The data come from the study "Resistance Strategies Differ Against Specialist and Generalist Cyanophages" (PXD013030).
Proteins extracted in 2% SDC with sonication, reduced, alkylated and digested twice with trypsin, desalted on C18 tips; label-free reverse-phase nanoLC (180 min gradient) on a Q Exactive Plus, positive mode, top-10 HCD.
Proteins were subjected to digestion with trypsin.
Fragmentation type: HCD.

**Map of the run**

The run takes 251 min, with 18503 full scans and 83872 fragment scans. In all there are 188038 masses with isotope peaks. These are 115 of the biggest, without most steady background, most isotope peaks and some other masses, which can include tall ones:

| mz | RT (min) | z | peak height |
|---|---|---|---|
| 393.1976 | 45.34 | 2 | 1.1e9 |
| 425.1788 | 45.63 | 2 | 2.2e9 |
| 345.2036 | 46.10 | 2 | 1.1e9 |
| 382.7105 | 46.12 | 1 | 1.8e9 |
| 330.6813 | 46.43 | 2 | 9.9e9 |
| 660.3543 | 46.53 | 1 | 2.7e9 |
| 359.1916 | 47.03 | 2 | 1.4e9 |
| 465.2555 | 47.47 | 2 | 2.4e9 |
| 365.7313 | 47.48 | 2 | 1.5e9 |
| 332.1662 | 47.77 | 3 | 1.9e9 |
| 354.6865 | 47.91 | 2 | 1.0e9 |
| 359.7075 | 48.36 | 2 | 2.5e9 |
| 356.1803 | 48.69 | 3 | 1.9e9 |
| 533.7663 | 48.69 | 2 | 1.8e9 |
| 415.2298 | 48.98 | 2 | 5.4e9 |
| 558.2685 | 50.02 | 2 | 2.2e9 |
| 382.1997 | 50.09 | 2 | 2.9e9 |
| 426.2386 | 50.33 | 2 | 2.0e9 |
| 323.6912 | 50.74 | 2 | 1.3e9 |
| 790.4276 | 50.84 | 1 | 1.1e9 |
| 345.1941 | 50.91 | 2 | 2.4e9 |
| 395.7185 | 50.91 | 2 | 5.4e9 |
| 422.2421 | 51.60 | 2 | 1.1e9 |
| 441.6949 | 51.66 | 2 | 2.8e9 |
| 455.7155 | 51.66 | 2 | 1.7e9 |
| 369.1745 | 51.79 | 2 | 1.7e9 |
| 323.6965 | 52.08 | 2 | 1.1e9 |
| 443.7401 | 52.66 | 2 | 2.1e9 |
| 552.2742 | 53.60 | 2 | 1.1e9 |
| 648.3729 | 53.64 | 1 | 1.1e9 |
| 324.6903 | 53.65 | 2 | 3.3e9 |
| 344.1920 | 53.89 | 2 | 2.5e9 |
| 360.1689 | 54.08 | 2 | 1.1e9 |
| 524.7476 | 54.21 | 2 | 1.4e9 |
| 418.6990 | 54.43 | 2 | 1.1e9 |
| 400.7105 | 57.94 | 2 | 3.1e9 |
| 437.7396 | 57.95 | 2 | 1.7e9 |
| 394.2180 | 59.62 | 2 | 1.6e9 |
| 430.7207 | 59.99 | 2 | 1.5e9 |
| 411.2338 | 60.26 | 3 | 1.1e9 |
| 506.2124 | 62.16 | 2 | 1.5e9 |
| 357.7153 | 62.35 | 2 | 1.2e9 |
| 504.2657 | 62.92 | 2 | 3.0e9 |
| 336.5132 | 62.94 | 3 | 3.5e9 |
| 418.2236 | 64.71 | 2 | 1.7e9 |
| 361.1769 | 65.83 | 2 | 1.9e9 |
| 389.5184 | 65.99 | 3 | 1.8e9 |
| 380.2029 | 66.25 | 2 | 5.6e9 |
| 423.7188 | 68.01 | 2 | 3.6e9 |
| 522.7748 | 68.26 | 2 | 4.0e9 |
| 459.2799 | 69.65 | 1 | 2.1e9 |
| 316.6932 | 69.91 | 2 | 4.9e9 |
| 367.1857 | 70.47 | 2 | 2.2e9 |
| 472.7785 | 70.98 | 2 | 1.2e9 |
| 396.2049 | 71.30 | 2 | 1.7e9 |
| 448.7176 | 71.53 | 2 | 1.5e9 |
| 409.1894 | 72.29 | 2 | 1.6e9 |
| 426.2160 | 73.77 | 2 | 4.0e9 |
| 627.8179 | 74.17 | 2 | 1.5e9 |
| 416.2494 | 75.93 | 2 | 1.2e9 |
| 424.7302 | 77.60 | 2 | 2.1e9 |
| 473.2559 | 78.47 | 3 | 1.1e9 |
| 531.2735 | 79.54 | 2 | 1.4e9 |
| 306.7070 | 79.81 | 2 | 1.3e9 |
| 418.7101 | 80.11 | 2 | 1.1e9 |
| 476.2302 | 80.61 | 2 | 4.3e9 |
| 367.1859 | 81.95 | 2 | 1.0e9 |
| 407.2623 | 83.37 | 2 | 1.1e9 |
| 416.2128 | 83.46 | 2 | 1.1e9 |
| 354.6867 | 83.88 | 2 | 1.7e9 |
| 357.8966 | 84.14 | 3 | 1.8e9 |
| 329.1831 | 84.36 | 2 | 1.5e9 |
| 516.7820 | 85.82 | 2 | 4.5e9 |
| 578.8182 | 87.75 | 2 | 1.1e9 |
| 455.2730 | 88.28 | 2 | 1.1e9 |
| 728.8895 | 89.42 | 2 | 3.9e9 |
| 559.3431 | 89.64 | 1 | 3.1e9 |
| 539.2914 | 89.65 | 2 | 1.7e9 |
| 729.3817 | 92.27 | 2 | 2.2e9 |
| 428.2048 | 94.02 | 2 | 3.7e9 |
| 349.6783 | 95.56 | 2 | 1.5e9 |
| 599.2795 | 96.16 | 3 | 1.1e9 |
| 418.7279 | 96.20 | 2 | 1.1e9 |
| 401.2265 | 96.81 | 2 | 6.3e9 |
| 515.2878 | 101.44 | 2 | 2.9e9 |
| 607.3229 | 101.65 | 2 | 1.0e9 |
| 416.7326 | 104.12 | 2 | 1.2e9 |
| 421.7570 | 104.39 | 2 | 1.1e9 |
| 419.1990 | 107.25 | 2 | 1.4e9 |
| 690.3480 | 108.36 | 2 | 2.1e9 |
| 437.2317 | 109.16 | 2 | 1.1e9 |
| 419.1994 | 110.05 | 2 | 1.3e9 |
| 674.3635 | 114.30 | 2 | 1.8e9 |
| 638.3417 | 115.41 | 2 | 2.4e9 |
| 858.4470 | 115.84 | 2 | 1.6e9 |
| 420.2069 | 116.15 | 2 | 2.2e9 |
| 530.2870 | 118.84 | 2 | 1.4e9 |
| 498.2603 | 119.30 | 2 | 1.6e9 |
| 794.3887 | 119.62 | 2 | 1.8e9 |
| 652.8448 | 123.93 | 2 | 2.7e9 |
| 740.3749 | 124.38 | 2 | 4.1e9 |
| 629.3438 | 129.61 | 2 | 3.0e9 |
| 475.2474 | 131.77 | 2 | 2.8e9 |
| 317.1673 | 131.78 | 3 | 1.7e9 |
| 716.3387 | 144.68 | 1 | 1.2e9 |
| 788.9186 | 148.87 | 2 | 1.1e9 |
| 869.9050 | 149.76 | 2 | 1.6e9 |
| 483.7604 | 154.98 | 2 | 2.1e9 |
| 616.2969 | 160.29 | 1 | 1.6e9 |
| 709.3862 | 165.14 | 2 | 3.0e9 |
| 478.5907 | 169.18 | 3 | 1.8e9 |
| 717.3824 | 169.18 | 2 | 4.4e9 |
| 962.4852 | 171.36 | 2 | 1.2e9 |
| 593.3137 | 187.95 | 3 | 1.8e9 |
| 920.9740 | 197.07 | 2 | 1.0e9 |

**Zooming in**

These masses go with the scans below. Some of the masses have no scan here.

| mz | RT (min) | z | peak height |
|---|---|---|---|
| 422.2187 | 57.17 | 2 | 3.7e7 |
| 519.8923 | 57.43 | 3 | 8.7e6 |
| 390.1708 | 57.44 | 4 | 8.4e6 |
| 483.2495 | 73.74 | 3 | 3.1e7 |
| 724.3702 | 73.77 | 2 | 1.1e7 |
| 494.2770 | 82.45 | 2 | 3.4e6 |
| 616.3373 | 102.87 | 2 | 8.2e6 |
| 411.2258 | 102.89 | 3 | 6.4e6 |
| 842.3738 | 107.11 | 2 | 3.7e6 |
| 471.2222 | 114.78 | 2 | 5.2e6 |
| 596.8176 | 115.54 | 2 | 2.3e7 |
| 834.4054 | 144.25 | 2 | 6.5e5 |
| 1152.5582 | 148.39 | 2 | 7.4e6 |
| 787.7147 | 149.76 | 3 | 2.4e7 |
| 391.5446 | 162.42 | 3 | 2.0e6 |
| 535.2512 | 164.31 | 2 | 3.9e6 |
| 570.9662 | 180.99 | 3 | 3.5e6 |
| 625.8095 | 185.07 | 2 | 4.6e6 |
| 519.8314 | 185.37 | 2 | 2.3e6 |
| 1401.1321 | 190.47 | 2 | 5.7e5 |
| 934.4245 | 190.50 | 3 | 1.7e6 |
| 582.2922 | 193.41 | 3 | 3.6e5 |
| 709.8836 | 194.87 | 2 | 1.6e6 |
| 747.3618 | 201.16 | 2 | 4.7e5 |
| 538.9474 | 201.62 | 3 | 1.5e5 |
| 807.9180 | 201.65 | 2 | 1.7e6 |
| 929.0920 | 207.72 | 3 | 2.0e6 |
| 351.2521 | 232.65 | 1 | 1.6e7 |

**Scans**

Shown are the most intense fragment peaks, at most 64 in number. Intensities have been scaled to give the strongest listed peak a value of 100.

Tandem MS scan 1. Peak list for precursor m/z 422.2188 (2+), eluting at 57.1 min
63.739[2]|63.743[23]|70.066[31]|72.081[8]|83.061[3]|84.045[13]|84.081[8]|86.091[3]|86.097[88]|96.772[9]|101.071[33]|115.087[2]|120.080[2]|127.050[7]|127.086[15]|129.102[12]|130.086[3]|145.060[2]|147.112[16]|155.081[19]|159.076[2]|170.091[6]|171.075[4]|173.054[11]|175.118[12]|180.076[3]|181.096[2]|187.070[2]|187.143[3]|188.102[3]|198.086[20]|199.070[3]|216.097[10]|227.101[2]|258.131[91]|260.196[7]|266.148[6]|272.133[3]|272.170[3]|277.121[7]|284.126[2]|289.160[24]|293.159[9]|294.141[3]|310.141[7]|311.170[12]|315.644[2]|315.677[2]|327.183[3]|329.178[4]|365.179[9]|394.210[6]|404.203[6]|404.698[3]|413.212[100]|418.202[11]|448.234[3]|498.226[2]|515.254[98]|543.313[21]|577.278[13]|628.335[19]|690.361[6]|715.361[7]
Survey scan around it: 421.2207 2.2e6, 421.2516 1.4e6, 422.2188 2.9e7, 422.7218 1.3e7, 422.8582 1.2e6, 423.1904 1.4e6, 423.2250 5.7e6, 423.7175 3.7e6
Proposed sequence: QSLPENR
Posterior probability: 99%
Other possibilities: none found
Annotated peaks: 70.066 immonium P, 84.045 immonium E-H2O, 86.097 immonium L/I, 101.071 a1, 175.118 y1, 188.102 a2, 198.086 b2-H2O, 199.070 b2-NH3, 216.097 b2, 227.101 int. PE, 258.131 y4^2+, 272.133 y2-NH3, 289.160 y2, 311.170 b3-H2O, 329.178 b3, 413.212 precursor-H2O^2+, 418.202 y3, 498.226 y4-NH3, 515.254 y4, 628.335 y5

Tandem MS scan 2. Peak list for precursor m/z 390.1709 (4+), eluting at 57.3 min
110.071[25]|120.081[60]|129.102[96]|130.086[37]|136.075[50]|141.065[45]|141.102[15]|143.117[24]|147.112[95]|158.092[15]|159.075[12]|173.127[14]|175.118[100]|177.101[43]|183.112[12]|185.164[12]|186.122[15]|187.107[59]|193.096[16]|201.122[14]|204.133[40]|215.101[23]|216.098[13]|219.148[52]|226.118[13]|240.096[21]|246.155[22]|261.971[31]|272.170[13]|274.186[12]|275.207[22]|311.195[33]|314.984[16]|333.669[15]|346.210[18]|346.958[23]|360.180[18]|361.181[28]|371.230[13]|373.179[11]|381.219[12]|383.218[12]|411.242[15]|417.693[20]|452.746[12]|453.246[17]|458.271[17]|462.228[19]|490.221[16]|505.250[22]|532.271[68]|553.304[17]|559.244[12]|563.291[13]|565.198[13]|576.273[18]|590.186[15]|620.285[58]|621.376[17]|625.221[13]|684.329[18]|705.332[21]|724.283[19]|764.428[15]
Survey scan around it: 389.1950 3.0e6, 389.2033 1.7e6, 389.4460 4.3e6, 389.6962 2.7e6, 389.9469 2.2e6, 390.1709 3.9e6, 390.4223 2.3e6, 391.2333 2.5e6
Proposed sequence: DGDHAEVDVDDDKK
Posterior probability: 90%
Other possibilities: none found
Annotated peaks: 110.071 immonium H, 129.102 y1-H2O, 130.086 y1-NH3, 147.112 y1, 187.107 y3-NH3^2+, 275.207 y2, 360.180 y6^2+, 417.693 y7^2+, 620.285 y5, 625.221 b6, 724.283 b7

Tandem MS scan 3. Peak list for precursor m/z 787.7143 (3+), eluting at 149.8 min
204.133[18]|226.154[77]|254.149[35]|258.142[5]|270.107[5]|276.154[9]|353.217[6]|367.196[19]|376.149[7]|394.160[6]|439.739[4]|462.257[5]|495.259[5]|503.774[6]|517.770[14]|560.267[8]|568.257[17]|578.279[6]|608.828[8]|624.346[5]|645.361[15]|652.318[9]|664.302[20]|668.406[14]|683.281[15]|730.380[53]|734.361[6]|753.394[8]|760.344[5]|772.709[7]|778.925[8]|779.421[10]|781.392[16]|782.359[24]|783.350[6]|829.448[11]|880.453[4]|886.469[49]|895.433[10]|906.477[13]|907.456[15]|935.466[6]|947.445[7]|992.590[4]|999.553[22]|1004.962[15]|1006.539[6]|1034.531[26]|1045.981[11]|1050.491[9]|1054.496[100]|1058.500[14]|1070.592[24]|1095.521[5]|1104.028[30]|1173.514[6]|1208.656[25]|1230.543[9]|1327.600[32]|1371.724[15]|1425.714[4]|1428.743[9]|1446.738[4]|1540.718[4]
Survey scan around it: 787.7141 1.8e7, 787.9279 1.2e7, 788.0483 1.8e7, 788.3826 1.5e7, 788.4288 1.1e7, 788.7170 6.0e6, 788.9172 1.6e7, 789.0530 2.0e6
Proposed sequence: [+57.0215]-PVVDRPANQPGDYLVDYEEK
Posterior probability: 80%
Other possibilities: none found
Annotated peaks: 226.154 a2, 254.149 b2, 258.142 y2-H2O, 270.107 int. PGD, 276.154 y2, 353.217 b3, 517.770 b9^2+, 568.257 y4, 624.346 b5, 652.318 b12^2+, 664.302 y11^2+, 683.281 y5, 781.392 b14-H2O^2+, 782.359 y6, 895.433 y7, 906.477 b8, 947.445 y16^2+, 1004.962 y17^2+, 1006.539 a9, 1034.531 b9, 1045.981 y18-NH3^2+, 1054.496 y18^2+, 1058.500 y8, 1095.521 y19-NH3^2+, 1104.028 y19^2+, 1173.514 y9, 1230.543 y10, 1327.600 y11

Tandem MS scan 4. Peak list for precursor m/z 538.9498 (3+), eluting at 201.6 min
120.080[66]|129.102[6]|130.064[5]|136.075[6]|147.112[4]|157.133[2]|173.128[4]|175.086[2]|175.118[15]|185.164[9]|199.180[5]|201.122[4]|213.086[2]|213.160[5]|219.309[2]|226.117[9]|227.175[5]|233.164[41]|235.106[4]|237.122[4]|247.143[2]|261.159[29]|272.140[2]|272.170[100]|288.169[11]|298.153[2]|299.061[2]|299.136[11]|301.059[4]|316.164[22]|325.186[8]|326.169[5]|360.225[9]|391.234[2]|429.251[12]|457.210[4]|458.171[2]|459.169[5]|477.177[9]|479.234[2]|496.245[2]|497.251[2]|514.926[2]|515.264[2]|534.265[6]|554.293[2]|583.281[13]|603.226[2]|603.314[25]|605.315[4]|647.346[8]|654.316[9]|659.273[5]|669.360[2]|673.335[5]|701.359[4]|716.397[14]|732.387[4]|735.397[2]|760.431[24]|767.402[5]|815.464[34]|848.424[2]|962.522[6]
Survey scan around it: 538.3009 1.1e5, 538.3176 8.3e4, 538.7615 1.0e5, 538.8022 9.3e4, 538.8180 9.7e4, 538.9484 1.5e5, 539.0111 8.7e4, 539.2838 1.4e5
Proposed sequence: TPIQNFFLAGSYTR
Posterior probability: 90%
Other possibilities: none found
Annotated peaks: 120.080 immonium F, 136.075 immonium Y, 175.118 y1, 554.293 b5, 583.281 y5, 654.316 y6, 701.359 b6, 767.402 y7, 848.424 b7

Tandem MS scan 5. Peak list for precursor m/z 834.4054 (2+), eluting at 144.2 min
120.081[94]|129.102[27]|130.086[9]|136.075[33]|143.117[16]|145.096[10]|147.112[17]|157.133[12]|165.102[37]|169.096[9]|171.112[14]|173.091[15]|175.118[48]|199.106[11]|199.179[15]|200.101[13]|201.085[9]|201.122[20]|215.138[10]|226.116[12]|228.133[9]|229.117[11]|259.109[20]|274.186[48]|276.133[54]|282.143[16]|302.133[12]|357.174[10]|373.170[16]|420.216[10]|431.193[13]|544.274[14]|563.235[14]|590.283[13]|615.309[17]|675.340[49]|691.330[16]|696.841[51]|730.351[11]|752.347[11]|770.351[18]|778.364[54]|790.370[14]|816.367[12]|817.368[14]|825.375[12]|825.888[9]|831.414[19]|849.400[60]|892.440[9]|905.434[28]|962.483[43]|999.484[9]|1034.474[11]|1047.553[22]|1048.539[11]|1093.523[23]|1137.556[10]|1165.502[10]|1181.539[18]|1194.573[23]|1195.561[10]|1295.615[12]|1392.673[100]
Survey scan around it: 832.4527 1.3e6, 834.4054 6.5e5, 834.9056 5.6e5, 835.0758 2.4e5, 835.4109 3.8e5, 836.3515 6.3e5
Proposed sequence: FQPTTMLASTSGGDVR
Posterior probability: 99%
Other possibilities: none found
Annotated peaks: 120.081 immonium F, 171.112 int. PT-CO, 175.118 y1, 199.106 int. PT, 226.116 int. QP, 259.109 b2-NH3, 274.186 y2, 276.133 b2, 431.193 int. PTTM, 544.274 int. PTTML, 590.283 y6, 691.330 y7, 696.841 y14^2+, 752.347 y15-NH3^2+, 778.364 y8, 825.888 precursor-NH3^2+, 849.400 y9, 962.483 y10, 1093.523 y11, 1194.573 y12, 1295.615 y13, 1392.673 y14

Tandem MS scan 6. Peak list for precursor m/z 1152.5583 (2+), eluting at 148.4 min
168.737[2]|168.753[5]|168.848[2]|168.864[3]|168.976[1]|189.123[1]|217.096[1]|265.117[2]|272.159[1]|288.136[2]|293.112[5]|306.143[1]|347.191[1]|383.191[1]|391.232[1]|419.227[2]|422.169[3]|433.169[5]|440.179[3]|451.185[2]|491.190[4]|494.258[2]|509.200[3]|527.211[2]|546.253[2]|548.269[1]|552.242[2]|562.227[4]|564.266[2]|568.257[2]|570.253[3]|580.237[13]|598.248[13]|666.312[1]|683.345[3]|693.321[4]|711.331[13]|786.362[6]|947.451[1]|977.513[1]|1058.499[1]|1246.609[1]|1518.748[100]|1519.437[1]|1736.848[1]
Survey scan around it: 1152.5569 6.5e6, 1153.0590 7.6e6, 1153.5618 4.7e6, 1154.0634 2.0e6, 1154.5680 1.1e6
Proposed sequence: PVVDRPANQPGDYLVDYEEK
Posterior probability: 60%
Other possibilities: none found
Annotated peaks: 568.257 y4, 947.451 y16^2+, 977.513 b9, 1058.499 y8, 1246.609 b12, 1736.848 b16

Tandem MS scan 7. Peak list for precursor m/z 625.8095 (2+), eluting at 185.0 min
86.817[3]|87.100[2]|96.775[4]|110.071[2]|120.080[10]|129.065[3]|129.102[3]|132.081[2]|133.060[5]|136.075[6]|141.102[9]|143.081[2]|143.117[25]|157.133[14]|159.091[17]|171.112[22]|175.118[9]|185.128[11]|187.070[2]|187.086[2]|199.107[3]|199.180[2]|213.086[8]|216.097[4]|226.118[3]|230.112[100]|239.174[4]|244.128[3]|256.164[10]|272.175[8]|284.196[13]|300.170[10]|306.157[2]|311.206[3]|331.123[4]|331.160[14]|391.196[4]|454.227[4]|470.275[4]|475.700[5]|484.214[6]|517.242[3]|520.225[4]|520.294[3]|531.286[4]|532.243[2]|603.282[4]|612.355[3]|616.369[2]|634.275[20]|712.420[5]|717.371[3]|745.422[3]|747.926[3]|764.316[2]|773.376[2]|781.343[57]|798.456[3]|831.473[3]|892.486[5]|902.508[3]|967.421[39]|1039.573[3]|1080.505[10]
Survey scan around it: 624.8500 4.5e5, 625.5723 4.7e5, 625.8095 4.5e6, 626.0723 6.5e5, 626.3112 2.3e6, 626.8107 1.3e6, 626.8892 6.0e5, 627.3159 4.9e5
Proposed sequence: GILWFNESER
Posterior probability: 99%
Other possibilities: none found
Annotated peaks: 120.080 immonium F, 143.117 a2, 159.091 immonium W, 171.112 b2, 175.118 y1, 272.175 int. LW-CO, 284.196 b3, 300.170 int. LW, 331.123 int. NES, 391.196 y3, 470.275 b4, 475.700 y7-NH3^2+, 484.214 y7^2+, 532.243 y8-NH3^2+, 634.275 y5, 764.316 y6-NH3, 781.343 y6, 967.421 y7, 1080.505 y8

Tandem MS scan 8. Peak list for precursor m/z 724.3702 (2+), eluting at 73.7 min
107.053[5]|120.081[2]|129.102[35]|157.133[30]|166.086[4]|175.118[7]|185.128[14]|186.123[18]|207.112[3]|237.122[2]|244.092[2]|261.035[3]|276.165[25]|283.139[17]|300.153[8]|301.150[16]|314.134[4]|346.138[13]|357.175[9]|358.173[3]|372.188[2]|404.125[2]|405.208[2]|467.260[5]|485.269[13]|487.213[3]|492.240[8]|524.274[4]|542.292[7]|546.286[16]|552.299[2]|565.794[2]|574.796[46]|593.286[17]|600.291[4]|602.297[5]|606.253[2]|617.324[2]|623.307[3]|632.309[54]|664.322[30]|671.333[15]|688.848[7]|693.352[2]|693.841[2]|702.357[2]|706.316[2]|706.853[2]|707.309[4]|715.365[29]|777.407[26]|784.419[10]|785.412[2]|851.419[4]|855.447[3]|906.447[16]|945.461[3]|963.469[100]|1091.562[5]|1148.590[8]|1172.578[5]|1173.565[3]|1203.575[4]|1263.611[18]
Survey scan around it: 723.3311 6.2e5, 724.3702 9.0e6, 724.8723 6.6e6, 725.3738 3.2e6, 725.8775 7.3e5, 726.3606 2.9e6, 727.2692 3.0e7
Proposed sequence: AIDGKGEIATSETR
Posterior probability: 99%
Other possibilities: none found
Annotated peaks: 157.133 a2, 175.118 y1, 185.128 b2, 186.123 int. GK, 276.165 y2, 300.153 b3, 301.150 int. DGK, 357.175 b4, 358.173 int. DGKG, 372.188 int. GKGE, 405.208 y3, 467.260 b5-H2O, 485.269 b5, 492.240 y4, 542.292 b6, 546.286 y10^2+, 565.794 y11-H2O^2+, 574.796 y11^2+, 593.286 y5, 623.307 y12-H2O^2+, 632.309 y12^2+, 664.322 y6, 671.333 b7, 688.848 y13^2+, 715.365 precursor-H2O^2+, 777.407 y7, 784.419 b8, 855.447 b9, 906.447 y8, 945.461 y9-H2O, 963.469 y9, 1091.562 y10, 1148.590 y11, 1172.578 b12, 1263.611 y12

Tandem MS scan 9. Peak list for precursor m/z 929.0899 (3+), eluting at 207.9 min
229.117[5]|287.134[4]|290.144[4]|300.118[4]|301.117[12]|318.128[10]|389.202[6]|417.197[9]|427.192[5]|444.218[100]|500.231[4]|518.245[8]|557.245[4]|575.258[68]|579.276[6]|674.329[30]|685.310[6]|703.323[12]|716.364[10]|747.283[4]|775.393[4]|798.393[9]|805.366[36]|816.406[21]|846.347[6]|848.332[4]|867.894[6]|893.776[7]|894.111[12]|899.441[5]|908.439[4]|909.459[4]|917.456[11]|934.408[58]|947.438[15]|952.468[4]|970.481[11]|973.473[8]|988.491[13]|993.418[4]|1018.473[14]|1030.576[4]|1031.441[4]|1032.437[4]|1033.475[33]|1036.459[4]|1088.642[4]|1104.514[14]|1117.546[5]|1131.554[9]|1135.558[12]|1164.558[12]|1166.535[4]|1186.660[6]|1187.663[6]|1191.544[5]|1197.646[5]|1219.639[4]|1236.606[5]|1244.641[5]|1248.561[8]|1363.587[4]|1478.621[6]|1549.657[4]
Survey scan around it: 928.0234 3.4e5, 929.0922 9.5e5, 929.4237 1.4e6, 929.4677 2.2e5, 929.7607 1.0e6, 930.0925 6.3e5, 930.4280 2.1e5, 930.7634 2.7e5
Proposed sequence: TTDVTGQITAFTADDGSAVEMVMPGDR
Posterior probability: 99%
Other possibilities: none found
Annotated peaks: 229.117 int. VE, 287.134 int. TGQ, 290.144 y2, 300.118 b3-H2O, 318.128 b3, 389.202 a4, 417.197 b4, 427.192 y4-NH3, 444.218 y4, 500.231 b5-H2O, 518.245 b5, 557.245 y5-H2O, 674.329 y6, 685.310 b7-H2O, 703.323 b7, 798.393 b8-H2O, 805.366 y7, 816.406 b8, 899.441 b9-H2O, 917.456 b9, 934.408 y8, 970.481 b10-H2O, 988.491 b10, 1033.475 y9, 1104.514 y10, 1117.546 b11-H2O, 1135.558 b11, 1191.544 y11, 1236.606 b12, 1248.561 y12, 1363.587 y13, 1478.621 y14, 1549.657 y15

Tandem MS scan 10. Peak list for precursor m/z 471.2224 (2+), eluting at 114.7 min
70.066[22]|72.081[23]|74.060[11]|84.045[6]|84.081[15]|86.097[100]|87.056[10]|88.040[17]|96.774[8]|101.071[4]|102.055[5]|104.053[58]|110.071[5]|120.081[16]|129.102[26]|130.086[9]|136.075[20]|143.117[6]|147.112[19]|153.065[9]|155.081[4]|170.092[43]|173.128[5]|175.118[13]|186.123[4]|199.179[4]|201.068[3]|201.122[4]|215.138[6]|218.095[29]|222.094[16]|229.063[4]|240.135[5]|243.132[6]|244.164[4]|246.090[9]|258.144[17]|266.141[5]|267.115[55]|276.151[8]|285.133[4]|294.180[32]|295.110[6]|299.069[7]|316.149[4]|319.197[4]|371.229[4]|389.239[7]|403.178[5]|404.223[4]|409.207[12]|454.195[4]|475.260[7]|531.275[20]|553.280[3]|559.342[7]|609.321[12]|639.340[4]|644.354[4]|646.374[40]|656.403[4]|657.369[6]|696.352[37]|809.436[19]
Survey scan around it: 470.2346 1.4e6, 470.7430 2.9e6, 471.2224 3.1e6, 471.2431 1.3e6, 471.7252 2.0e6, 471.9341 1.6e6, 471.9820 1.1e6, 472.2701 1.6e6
Proposed sequence: NMSSIDFK
Posterior probability: 99%
Other possibilities: none found
Annotated peaks: 84.081 immonium K-NH3, 86.097 immonium L/I, 87.056 a1, 88.040 immonium D, 104.053 immonium M, 120.081 immonium F, 129.102 y1-H2O, 130.086 y1-NH3, 147.112 y1, 218.095 a2, 229.063 b2-NH3, 246.090 b2, 294.180 y2, 316.149 int. SID, 403.178 int. SSID, 409.207 y3, 609.321 y5, 696.352 y6
Looks chimeric with: MYSGILEK [z=2] - 295.110 b2, 389.239 y3, 559.342 y5, 646.374 y6, 809.436 y7

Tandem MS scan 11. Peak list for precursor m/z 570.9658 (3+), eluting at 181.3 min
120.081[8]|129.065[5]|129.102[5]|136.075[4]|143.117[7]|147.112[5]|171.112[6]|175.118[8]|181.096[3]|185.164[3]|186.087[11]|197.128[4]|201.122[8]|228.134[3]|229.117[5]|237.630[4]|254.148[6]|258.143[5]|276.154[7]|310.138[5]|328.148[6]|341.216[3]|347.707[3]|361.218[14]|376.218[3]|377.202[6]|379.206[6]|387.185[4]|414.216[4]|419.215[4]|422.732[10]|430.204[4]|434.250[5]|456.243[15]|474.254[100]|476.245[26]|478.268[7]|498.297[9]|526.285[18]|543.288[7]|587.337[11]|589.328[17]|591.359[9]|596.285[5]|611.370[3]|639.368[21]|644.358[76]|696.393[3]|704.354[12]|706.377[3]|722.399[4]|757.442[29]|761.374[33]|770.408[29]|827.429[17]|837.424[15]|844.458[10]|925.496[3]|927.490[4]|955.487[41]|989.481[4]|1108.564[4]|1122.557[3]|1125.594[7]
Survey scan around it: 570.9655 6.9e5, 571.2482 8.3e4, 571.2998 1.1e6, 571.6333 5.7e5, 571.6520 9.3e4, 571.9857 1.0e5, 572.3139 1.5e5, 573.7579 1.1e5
Proposed sequence: LQHVLMDLGDLDSVR
Posterior probability: 99%
Other possibilities: none found
Annotated peaks: 175.118 y1, 361.218 y3, 379.206 b3, 419.215 b7^2+, 476.245 y4, 589.328 y5, 591.359 b5, 704.354 y6, 722.399 b6, 761.374 y7, 837.424 b7, 989.481 y9, 1122.557 b10

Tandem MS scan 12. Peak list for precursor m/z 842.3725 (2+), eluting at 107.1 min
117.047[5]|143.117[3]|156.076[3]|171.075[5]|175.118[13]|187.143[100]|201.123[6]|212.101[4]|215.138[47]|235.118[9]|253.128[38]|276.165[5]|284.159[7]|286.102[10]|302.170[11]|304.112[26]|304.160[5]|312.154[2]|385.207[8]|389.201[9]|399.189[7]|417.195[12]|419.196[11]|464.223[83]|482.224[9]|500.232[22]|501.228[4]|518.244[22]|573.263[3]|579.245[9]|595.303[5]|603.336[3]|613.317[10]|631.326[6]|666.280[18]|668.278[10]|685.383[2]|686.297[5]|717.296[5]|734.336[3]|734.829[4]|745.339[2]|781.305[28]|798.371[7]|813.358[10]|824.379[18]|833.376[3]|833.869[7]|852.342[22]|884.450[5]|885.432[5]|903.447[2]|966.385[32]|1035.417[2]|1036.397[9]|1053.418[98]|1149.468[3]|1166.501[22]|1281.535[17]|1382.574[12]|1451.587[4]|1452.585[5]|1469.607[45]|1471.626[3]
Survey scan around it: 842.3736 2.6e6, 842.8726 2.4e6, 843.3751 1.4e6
Proposed sequence: TISTDISNADSDPNPH
Posterior probability: 99%
Other possibilities: none found
Annotated peaks: 156.076 y1, 187.143 a2, 201.123 int. IS, 212.101 int. PN, 215.138 b2, 235.118 y2-H2O, 253.128 y2, 284.159 b3-H2O, 286.102 int. STD-H2O, 302.170 b3, 304.112 int. STD, 385.207 b4-H2O, 417.195 int. ISTD, 464.223 y4, 500.232 b5-H2O, 518.244 b5, 579.245 y5, 603.336 a6, 613.317 b6-H2O, 631.326 b6, 666.280 y6, 781.305 y7, 852.342 y8, 885.432 b9-H2O, 966.385 y9, 1035.417 y10-H2O, 1036.397 y10-NH3, 1053.418 y10, 1149.468 y11-NH3, 1166.501 y11, 1281.535 y12, 1382.574 y13, 1451.587 y14-H2O, 1452.585 y14-NH3, 1469.607 y14

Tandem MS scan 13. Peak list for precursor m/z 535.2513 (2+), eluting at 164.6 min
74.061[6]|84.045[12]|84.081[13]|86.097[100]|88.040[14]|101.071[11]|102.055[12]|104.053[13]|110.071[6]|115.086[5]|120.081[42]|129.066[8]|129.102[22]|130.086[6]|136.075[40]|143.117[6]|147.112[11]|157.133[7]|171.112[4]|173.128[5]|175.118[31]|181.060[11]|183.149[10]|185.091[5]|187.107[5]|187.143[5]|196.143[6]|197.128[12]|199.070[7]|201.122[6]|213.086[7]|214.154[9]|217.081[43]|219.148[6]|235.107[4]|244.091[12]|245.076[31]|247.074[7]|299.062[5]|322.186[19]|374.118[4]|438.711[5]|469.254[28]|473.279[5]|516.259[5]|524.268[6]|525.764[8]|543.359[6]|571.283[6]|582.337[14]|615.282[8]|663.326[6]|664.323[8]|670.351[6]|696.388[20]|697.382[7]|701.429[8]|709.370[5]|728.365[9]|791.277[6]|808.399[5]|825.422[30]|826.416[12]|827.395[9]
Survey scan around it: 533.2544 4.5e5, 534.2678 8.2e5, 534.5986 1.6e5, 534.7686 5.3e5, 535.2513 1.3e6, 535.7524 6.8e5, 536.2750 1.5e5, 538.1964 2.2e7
Proposed sequence: DEENLFFR
Posterior probability: 99%
Other possibilities: none found
Annotated peaks: 84.045 immonium E-H2O, 86.097 immonium L/I, 88.040 a1, 102.055 immonium E, 120.081 immonium F, 175.118 y1, 217.081 a2, 244.091 int. EN, 245.076 b2, 322.186 y2, 374.118 b3, 469.254 y3, 582.337 y4, 808.399 y6-NH3, 825.422 y6

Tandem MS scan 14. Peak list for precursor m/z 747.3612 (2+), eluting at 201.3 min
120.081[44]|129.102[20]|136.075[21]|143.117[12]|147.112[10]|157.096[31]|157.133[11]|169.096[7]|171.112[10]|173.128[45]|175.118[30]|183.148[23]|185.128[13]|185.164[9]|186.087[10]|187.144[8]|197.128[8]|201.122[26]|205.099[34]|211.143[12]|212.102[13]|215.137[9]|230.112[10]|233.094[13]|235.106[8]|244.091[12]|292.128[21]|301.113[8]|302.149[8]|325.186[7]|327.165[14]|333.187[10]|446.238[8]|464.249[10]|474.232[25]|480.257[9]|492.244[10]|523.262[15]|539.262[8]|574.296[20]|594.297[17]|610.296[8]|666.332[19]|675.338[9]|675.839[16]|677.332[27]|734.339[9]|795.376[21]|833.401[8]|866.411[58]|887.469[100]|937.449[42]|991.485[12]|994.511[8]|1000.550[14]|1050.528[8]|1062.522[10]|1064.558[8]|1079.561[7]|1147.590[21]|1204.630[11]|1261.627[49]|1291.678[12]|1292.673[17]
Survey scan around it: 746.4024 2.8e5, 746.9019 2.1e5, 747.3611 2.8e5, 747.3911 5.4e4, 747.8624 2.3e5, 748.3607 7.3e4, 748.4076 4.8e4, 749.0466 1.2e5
Proposed sequence: TMGGPLAAEWFSAR
Posterior probability: 99%
Other possibilities: none found
Annotated peaks: 120.081 immonium F, 175.118 y1, 205.099 a2, 212.102 int. GGP, 233.094 b2, 325.186 int. GGPL, 333.187 y3, 480.257 y4, 539.262 b6-H2O, 574.296 y10^2+, 594.297 y11-NH3^2+, 610.296 b7-H2O, 666.332 y5, 795.376 y6, 866.411 y7, 937.449 y8, 1050.528 y9, 1147.590 y10, 1261.627 y12

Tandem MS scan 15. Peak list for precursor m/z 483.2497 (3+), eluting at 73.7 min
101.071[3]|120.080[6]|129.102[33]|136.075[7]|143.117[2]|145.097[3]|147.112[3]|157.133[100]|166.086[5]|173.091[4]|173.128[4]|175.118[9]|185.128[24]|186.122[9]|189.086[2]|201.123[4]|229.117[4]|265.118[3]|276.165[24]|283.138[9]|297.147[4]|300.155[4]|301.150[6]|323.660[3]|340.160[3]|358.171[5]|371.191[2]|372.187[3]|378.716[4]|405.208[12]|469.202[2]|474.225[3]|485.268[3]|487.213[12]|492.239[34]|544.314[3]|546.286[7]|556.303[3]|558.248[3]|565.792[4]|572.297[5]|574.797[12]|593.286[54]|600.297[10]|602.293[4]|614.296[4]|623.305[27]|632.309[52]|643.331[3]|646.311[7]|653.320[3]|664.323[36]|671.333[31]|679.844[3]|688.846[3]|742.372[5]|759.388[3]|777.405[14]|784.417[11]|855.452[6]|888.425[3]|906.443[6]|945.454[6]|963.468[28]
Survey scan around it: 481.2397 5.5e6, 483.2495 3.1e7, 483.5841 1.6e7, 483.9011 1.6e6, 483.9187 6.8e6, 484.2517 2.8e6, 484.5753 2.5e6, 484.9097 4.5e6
Same neutral mass as scan 8, at another charge and at about the same time. The peaks in common include that scan's y6, y7, y8, y9, y10^2+, y11^2+, y12^2+ and y13^2+.
Proposed sequence: AIDGKGEIATSETR
Posterior probability: 99%
Other possibilities: none found
Annotated peaks: 145.097 int. AT-CO, 157.133 a2, 173.091 int. AT, 175.118 y1, 185.128 b2, 186.122 int. GK, 189.086 int. TS, 201.123 int. ID-CO, 229.117 int. ID, 276.165 y2, 297.147 y5^2+, 300.155 b3, 301.150 int. DGK, 323.660 y6-H2O^2+, 358.171 int. DGKG, 371.191 int. GEIA, 372.187 int. GKGE, 405.208 y3, 474.225 y4-H2O, 485.268 b5, 492.239 y4, 546.286 y10^2+, 565.792 y11-H2O^2+, 574.797 y11^2+, 593.286 y5, 623.305 y12-H2O^2+, 632.309 y12^2+, 646.311 y6-H2O, 653.320 b7-H2O, 664.323 y6, 671.333 b7, 679.844 y13-H2O^2+, 688.846 y13^2+, 777.405 y7, 784.417 b8, 855.452 b9, 906.443 y8, 945.454 y9-H2O, 963.468 y9

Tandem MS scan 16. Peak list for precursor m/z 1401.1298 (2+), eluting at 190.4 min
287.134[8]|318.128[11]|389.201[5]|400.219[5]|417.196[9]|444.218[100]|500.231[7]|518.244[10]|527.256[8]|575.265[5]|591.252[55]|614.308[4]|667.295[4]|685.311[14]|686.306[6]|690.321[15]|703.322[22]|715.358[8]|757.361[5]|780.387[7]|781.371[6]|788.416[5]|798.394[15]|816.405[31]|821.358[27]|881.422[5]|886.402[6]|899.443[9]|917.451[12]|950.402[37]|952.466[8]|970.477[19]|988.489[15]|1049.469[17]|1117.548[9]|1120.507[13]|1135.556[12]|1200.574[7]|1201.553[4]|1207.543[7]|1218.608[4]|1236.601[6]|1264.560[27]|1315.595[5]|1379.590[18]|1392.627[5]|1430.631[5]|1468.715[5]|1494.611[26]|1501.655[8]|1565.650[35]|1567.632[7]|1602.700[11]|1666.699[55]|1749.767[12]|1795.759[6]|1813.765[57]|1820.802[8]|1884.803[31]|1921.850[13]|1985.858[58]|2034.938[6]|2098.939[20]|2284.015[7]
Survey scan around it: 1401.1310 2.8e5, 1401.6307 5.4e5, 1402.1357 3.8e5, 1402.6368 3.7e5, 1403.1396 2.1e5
Compared with scan 9, the neutral mass is about 16.00 Da heavier. Recurring here: that scan's b5, b7, b8, b9, b10, b11, b12 and y4. Moved by the same mass: scan 9's y6 to 690.321, y7 to 821.358, y8 to 950.402, y9 to 1049.469, y10 to 1120.507.
Proposed sequence: TTDVTGQITAFTADDGSAVEMVM[+15.9949]PGDR
Posterior probability: 99%
Other possibilities: none found
Annotated peaks: 287.134 int. TGQ, 318.128 b3, 389.201 a4, 400.219 int. TGQI, 417.196 b4, 444.218 y4, 500.231 b5-H2O, 518.244 b5, 527.256 y5-CH4SO, 575.265 b6, 591.252 y5, 685.311 b7-H2O, 690.321 y6, 703.322 b7, 757.361 y7-CH4SO, 788.416 a8, 798.394 b8-H2O, 816.405 b8, 821.358 y7, 886.402 y8-CH4SO, 899.443 b9-H2O, 917.451 b9, 950.402 y8, 970.477 b10-H2O, 988.489 b10, 1049.469 y9, 1117.548 b11-H2O, 1120.507 y10, 1135.556 b11, 1207.543 y11, 1236.601 b12, 1264.560 y12, 1315.595 y13-CH4SO, 1379.590 y13, 1494.611 y14, 1501.655 y15-CH4SO, 1565.650 y15, 1602.700 y16-CH4SO, 1666.699 y16, 1749.767 y17-CH4SO, 1795.759 y17-H2O, 1813.765 y17, 1820.802 y18-CH4SO, 1884.803 y18, 1921.850 y19-CH4SO, 1985.858 y19, 2034.938 y20-CH4SO, 2098.939 y20, 2284.015 y22

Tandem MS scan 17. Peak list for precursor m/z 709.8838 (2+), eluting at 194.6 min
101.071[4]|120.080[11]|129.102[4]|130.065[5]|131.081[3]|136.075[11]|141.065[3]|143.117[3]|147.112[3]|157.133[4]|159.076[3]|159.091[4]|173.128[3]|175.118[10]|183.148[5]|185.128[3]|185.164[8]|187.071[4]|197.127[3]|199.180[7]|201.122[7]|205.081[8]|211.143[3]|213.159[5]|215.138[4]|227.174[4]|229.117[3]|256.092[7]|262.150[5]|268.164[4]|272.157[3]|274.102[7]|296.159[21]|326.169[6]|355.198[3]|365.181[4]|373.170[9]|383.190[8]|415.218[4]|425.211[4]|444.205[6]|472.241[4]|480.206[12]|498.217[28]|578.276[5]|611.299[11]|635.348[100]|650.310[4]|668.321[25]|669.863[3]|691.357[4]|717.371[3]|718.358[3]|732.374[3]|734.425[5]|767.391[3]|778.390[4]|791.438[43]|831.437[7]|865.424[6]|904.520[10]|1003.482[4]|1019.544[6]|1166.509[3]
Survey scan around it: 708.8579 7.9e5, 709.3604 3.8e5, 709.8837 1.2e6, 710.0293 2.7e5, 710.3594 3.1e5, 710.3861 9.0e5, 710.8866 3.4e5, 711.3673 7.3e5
Proposed sequence: QIASDLGVPLYSR
Posterior probability: 99%
Other possibilities: none found
Annotated peaks: 101.071 a1, 131.081 int. AS-CO, 136.075 immonium Y, 141.065 int. AS-H2O, 157.133 int. IA-CO, 159.076 int. AS, 175.118 y1, 183.148 int. PL-CO, 185.128 int. IA, 197.127 int. VP, 201.122 int. DL-CO, 211.143 int. PL, 229.117 int. DL, 256.092 int. ASD-H2O, 262.150 y2, 272.157 int. IAS, 274.102 int. ASD, 296.159 b3-NH3, 373.170 int. SDLG, 383.190 b4-NH3, 425.211 y3, 498.217 b5-NH3, 611.299 b6-NH3, 635.348 y5, 668.321 b7-NH3, 767.391 b8-NH3, 791.438 y7, 904.520 y8, 1019.544 y9

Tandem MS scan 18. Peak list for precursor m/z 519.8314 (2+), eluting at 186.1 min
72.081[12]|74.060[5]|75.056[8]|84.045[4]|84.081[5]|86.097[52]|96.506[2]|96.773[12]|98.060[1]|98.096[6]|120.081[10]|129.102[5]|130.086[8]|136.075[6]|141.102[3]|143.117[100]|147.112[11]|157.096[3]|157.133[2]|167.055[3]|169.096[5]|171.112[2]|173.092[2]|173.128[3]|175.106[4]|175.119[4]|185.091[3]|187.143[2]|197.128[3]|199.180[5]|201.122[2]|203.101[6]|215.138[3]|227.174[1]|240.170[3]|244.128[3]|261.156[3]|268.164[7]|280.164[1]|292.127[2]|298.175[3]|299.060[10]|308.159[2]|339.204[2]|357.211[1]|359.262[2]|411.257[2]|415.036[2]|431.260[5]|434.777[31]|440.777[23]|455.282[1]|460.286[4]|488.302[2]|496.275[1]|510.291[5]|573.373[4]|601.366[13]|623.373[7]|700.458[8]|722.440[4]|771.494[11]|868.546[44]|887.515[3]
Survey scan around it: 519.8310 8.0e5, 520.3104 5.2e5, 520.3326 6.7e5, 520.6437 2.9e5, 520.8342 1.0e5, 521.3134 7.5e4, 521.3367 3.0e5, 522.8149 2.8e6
Proposed sequence: unknown

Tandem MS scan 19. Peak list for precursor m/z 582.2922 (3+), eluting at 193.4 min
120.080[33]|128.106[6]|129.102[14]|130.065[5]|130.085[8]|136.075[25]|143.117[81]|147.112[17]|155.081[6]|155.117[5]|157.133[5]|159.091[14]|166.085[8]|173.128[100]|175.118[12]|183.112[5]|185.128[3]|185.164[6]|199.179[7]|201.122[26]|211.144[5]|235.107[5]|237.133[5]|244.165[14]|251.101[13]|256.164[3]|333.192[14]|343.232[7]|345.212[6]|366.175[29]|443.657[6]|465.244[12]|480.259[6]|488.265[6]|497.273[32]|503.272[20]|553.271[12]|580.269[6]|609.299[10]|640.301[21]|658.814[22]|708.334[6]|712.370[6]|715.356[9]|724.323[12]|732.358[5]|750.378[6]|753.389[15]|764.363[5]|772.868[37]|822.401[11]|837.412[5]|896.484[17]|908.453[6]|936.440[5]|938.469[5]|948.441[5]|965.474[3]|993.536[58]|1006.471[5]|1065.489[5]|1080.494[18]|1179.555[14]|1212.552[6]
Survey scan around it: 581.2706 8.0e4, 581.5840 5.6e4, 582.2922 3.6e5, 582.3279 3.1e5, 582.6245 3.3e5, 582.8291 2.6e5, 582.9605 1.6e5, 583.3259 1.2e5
Proposed sequence: TVDIHVDQIDEFWK
Posterior probability: 90%
Other possibilities: none found
Annotated peaks: 120.080 immonium F, 129.102 y1-H2O, 130.085 y1-NH3, 147.112 y1, 159.091 immonium W, 173.128 a2, 183.112 b2-H2O, 201.122 b2, 237.133 int. HV, 333.192 y2, 366.175 int. DIH, 465.244 int. VDIH, 480.259 y3, 609.299 y4, 658.814 y10^2+, 715.356 y11^2+, 724.323 y5, 764.363 y12-NH3^2+, 772.868 y12^2+, 822.401 y13^2+, 837.412 y6, 948.441 y7-NH3, 965.474 y7, 1080.494 y8, 1179.555 y9

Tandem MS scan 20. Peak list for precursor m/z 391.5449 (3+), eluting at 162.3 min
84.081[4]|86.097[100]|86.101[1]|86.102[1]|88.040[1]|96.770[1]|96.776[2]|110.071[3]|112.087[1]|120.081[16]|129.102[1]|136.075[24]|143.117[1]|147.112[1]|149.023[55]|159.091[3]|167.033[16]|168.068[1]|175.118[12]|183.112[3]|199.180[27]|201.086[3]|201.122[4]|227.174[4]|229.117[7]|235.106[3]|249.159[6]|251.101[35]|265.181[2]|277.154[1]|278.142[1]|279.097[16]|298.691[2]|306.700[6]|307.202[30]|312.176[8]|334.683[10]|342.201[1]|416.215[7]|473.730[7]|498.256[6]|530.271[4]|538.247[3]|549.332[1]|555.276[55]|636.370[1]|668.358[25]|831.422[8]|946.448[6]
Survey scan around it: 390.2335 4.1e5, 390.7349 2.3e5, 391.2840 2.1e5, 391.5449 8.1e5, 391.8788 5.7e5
Proposed sequence: LLDYLGWHR
Posterior probability: 99%
Other possibilities: none found
Annotated peaks: 86.097 immonium L/I, 88.040 immonium D, 110.071 immonium H, 112.087 immonium R-NH3, 136.075 immonium Y, 159.091 immonium W, 175.118 y1, 199.180 a2, 201.122 int. LD-CO, 227.174 b2, 229.117 int. LD, 249.159 int. YL-CO, 251.101 int. DY-CO, 277.154 int. YL, 278.142 y4^2+, 279.097 int. DY, 312.176 y2, 334.683 y5^2+, 342.201 b3, 416.215 y6^2+, 473.730 y7^2+, 498.256 y3, 530.271 y8^2+, 538.247 y4-NH3, 555.276 y4, 668.358 y5, 831.422 y6, 946.448 y7

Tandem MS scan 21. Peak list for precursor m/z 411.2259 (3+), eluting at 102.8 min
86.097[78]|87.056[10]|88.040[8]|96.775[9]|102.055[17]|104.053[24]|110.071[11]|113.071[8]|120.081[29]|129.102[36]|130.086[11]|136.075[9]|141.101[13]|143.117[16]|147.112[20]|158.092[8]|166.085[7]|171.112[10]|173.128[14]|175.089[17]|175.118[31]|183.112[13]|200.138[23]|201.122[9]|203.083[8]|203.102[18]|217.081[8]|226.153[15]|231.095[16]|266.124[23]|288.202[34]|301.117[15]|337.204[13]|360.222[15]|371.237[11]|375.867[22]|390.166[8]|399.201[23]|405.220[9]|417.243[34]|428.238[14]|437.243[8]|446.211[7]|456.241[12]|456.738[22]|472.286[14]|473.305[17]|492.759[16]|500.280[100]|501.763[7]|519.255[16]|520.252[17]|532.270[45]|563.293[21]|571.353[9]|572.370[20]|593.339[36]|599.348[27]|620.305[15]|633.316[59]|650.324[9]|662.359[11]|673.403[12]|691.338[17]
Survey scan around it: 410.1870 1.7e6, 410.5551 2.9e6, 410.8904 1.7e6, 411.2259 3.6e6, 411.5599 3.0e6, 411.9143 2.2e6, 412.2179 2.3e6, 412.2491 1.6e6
Proposed sequence: RITEVTDELR
Posterior probability: 99%
Other possibilities: none found
Annotated peaks: 86.097 immonium L/I, 88.040 immonium D, 102.055 immonium E, 158.092 y1-NH3, 175.118 y1, 288.202 y2, 371.237 b3, 405.220 precursor-H2O^3+, 417.243 y3, 472.286 a4, 500.280 b4, 532.270 y4, 571.353 a5, 599.348 b5, 633.316 y5

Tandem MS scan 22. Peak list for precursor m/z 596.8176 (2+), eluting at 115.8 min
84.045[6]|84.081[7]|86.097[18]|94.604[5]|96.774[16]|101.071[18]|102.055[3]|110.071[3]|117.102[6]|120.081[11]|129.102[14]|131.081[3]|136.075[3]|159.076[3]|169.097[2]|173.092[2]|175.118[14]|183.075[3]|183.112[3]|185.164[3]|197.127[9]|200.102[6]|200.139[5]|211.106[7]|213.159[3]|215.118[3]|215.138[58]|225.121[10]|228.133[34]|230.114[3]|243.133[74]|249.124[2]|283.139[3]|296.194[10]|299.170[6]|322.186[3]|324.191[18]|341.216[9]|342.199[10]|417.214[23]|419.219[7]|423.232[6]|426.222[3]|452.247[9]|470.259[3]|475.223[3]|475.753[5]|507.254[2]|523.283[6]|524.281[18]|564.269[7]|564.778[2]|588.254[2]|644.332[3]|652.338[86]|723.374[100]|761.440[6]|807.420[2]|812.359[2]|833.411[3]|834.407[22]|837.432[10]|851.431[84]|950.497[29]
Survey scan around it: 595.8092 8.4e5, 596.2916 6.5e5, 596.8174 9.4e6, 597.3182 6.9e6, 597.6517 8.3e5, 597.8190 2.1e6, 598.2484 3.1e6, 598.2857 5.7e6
Proposed sequence: ELVQAGATTFR
Posterior probability: 99%
Other possibilities: none found
Annotated peaks: 84.045 immonium E-H2O, 86.097 immonium L/I, 101.071 immonium Q, 102.055 a1, 120.081 immonium F, 173.092 int. AT, 175.118 y1, 185.164 int. LV-CO, 200.102 int. QA, 200.139 int. VQ-CO, 213.159 int. LV, 215.138 a2, 225.121 b2-H2O, 228.133 int. VQ, 230.114 int. GAT, 243.133 b2, 249.124 int. TF, 299.170 int. VQA, 322.186 y2, 324.191 b3-H2O, 341.216 int. LVQ, 342.199 b3, 417.214 y8-H2O^2+, 423.232 y3, 426.222 y8^2+, 452.247 b4-H2O, 470.259 b4, 475.753 y9^2+, 507.254 y4-NH3, 523.283 b5-H2O, 524.281 y4, 652.338 y6, 723.374 y7, 834.407 y8-NH3, 851.431 y8, 950.497 y9

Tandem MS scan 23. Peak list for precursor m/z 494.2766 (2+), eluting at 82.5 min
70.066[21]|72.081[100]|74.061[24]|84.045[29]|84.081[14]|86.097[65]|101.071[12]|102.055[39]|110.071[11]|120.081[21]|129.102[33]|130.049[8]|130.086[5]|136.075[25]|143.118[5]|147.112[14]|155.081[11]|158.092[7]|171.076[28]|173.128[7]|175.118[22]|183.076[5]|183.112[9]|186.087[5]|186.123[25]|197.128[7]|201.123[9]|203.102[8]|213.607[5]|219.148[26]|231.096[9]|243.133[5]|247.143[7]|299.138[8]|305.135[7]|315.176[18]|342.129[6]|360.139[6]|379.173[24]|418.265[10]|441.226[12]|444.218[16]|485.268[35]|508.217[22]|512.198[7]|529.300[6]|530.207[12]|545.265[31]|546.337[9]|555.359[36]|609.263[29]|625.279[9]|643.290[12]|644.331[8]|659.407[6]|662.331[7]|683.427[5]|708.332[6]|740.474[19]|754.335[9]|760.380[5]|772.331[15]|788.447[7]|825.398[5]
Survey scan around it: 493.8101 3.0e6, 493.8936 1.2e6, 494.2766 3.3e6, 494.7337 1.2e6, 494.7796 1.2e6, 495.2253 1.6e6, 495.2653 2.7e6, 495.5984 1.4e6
Proposed sequence: QAEIQASIK
Posterior probability: 80%
Other possibilities: none found
Annotated peaks: 84.045 immonium E-H2O, 84.081 immonium K-NH3, 86.097 immonium L/I, 101.071 a1, 102.055 immonium E, 129.102 y1-H2O, 130.086 y1-NH3, 147.112 y1, 183.076 b2-NH3, 201.123 y4-NH3^2+, 418.265 y4, 485.268 precursor-H2O^2+, 529.300 y5-NH3, 659.407 y6, 788.447 y7

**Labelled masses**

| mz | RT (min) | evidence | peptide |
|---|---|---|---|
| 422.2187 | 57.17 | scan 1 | QSLPENR |
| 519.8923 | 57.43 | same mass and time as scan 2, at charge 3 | DGDHAEVDVDDDKK |
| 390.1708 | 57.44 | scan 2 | DGDHAEVDVDDDKK |
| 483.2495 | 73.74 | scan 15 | AIDGKGEIATSETR |
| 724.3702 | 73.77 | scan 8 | AIDGKGEIATSETR |
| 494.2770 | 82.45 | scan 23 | QAEIQASIK (uncertain) |
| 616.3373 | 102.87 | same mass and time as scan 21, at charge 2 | RITEVTDELR |
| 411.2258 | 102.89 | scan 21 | RITEVTDELR |
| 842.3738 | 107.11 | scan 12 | TISTDISNADSDPNPH |
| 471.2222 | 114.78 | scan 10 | NMSSIDFK |
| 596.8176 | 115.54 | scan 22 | ELVQAGATTFR |
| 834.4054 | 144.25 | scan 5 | FQPTTMLASTSGGDVR |
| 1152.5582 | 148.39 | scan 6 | PVVDRPANQPGDYLVDYEEK (uncertain) |
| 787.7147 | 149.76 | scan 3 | [+57.0215]-PVVDRPANQPGDYLVDYEEK (uncertain) |
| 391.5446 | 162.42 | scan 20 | LLDYLGWHR |
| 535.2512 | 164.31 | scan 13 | DEENLFFR |
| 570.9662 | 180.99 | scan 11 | LQHVLMDLGDLDSVR |
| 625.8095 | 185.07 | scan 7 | GILWFNESER |
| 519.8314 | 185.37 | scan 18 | unlabelled |
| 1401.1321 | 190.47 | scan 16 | TTDVTGQITAFTADDGSAVEMVM[+15.9949]PGDR |
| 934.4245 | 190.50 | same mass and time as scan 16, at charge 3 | TTDVTGQITAFTADDGSAVEMVM[+15.9949]PGDR |
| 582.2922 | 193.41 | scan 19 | TVDIHVDQIDEFWK |
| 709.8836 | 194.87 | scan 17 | QIASDLGVPLYSR |
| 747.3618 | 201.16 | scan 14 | TMGGPLAAEWFSAR |
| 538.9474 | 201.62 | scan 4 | TPIQNFFLAGSYTR |
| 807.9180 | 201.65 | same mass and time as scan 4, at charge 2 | TPIQNFFLAGSYTR |
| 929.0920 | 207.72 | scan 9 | TTDVTGQITAFTADDGSAVEMVMPGDR |
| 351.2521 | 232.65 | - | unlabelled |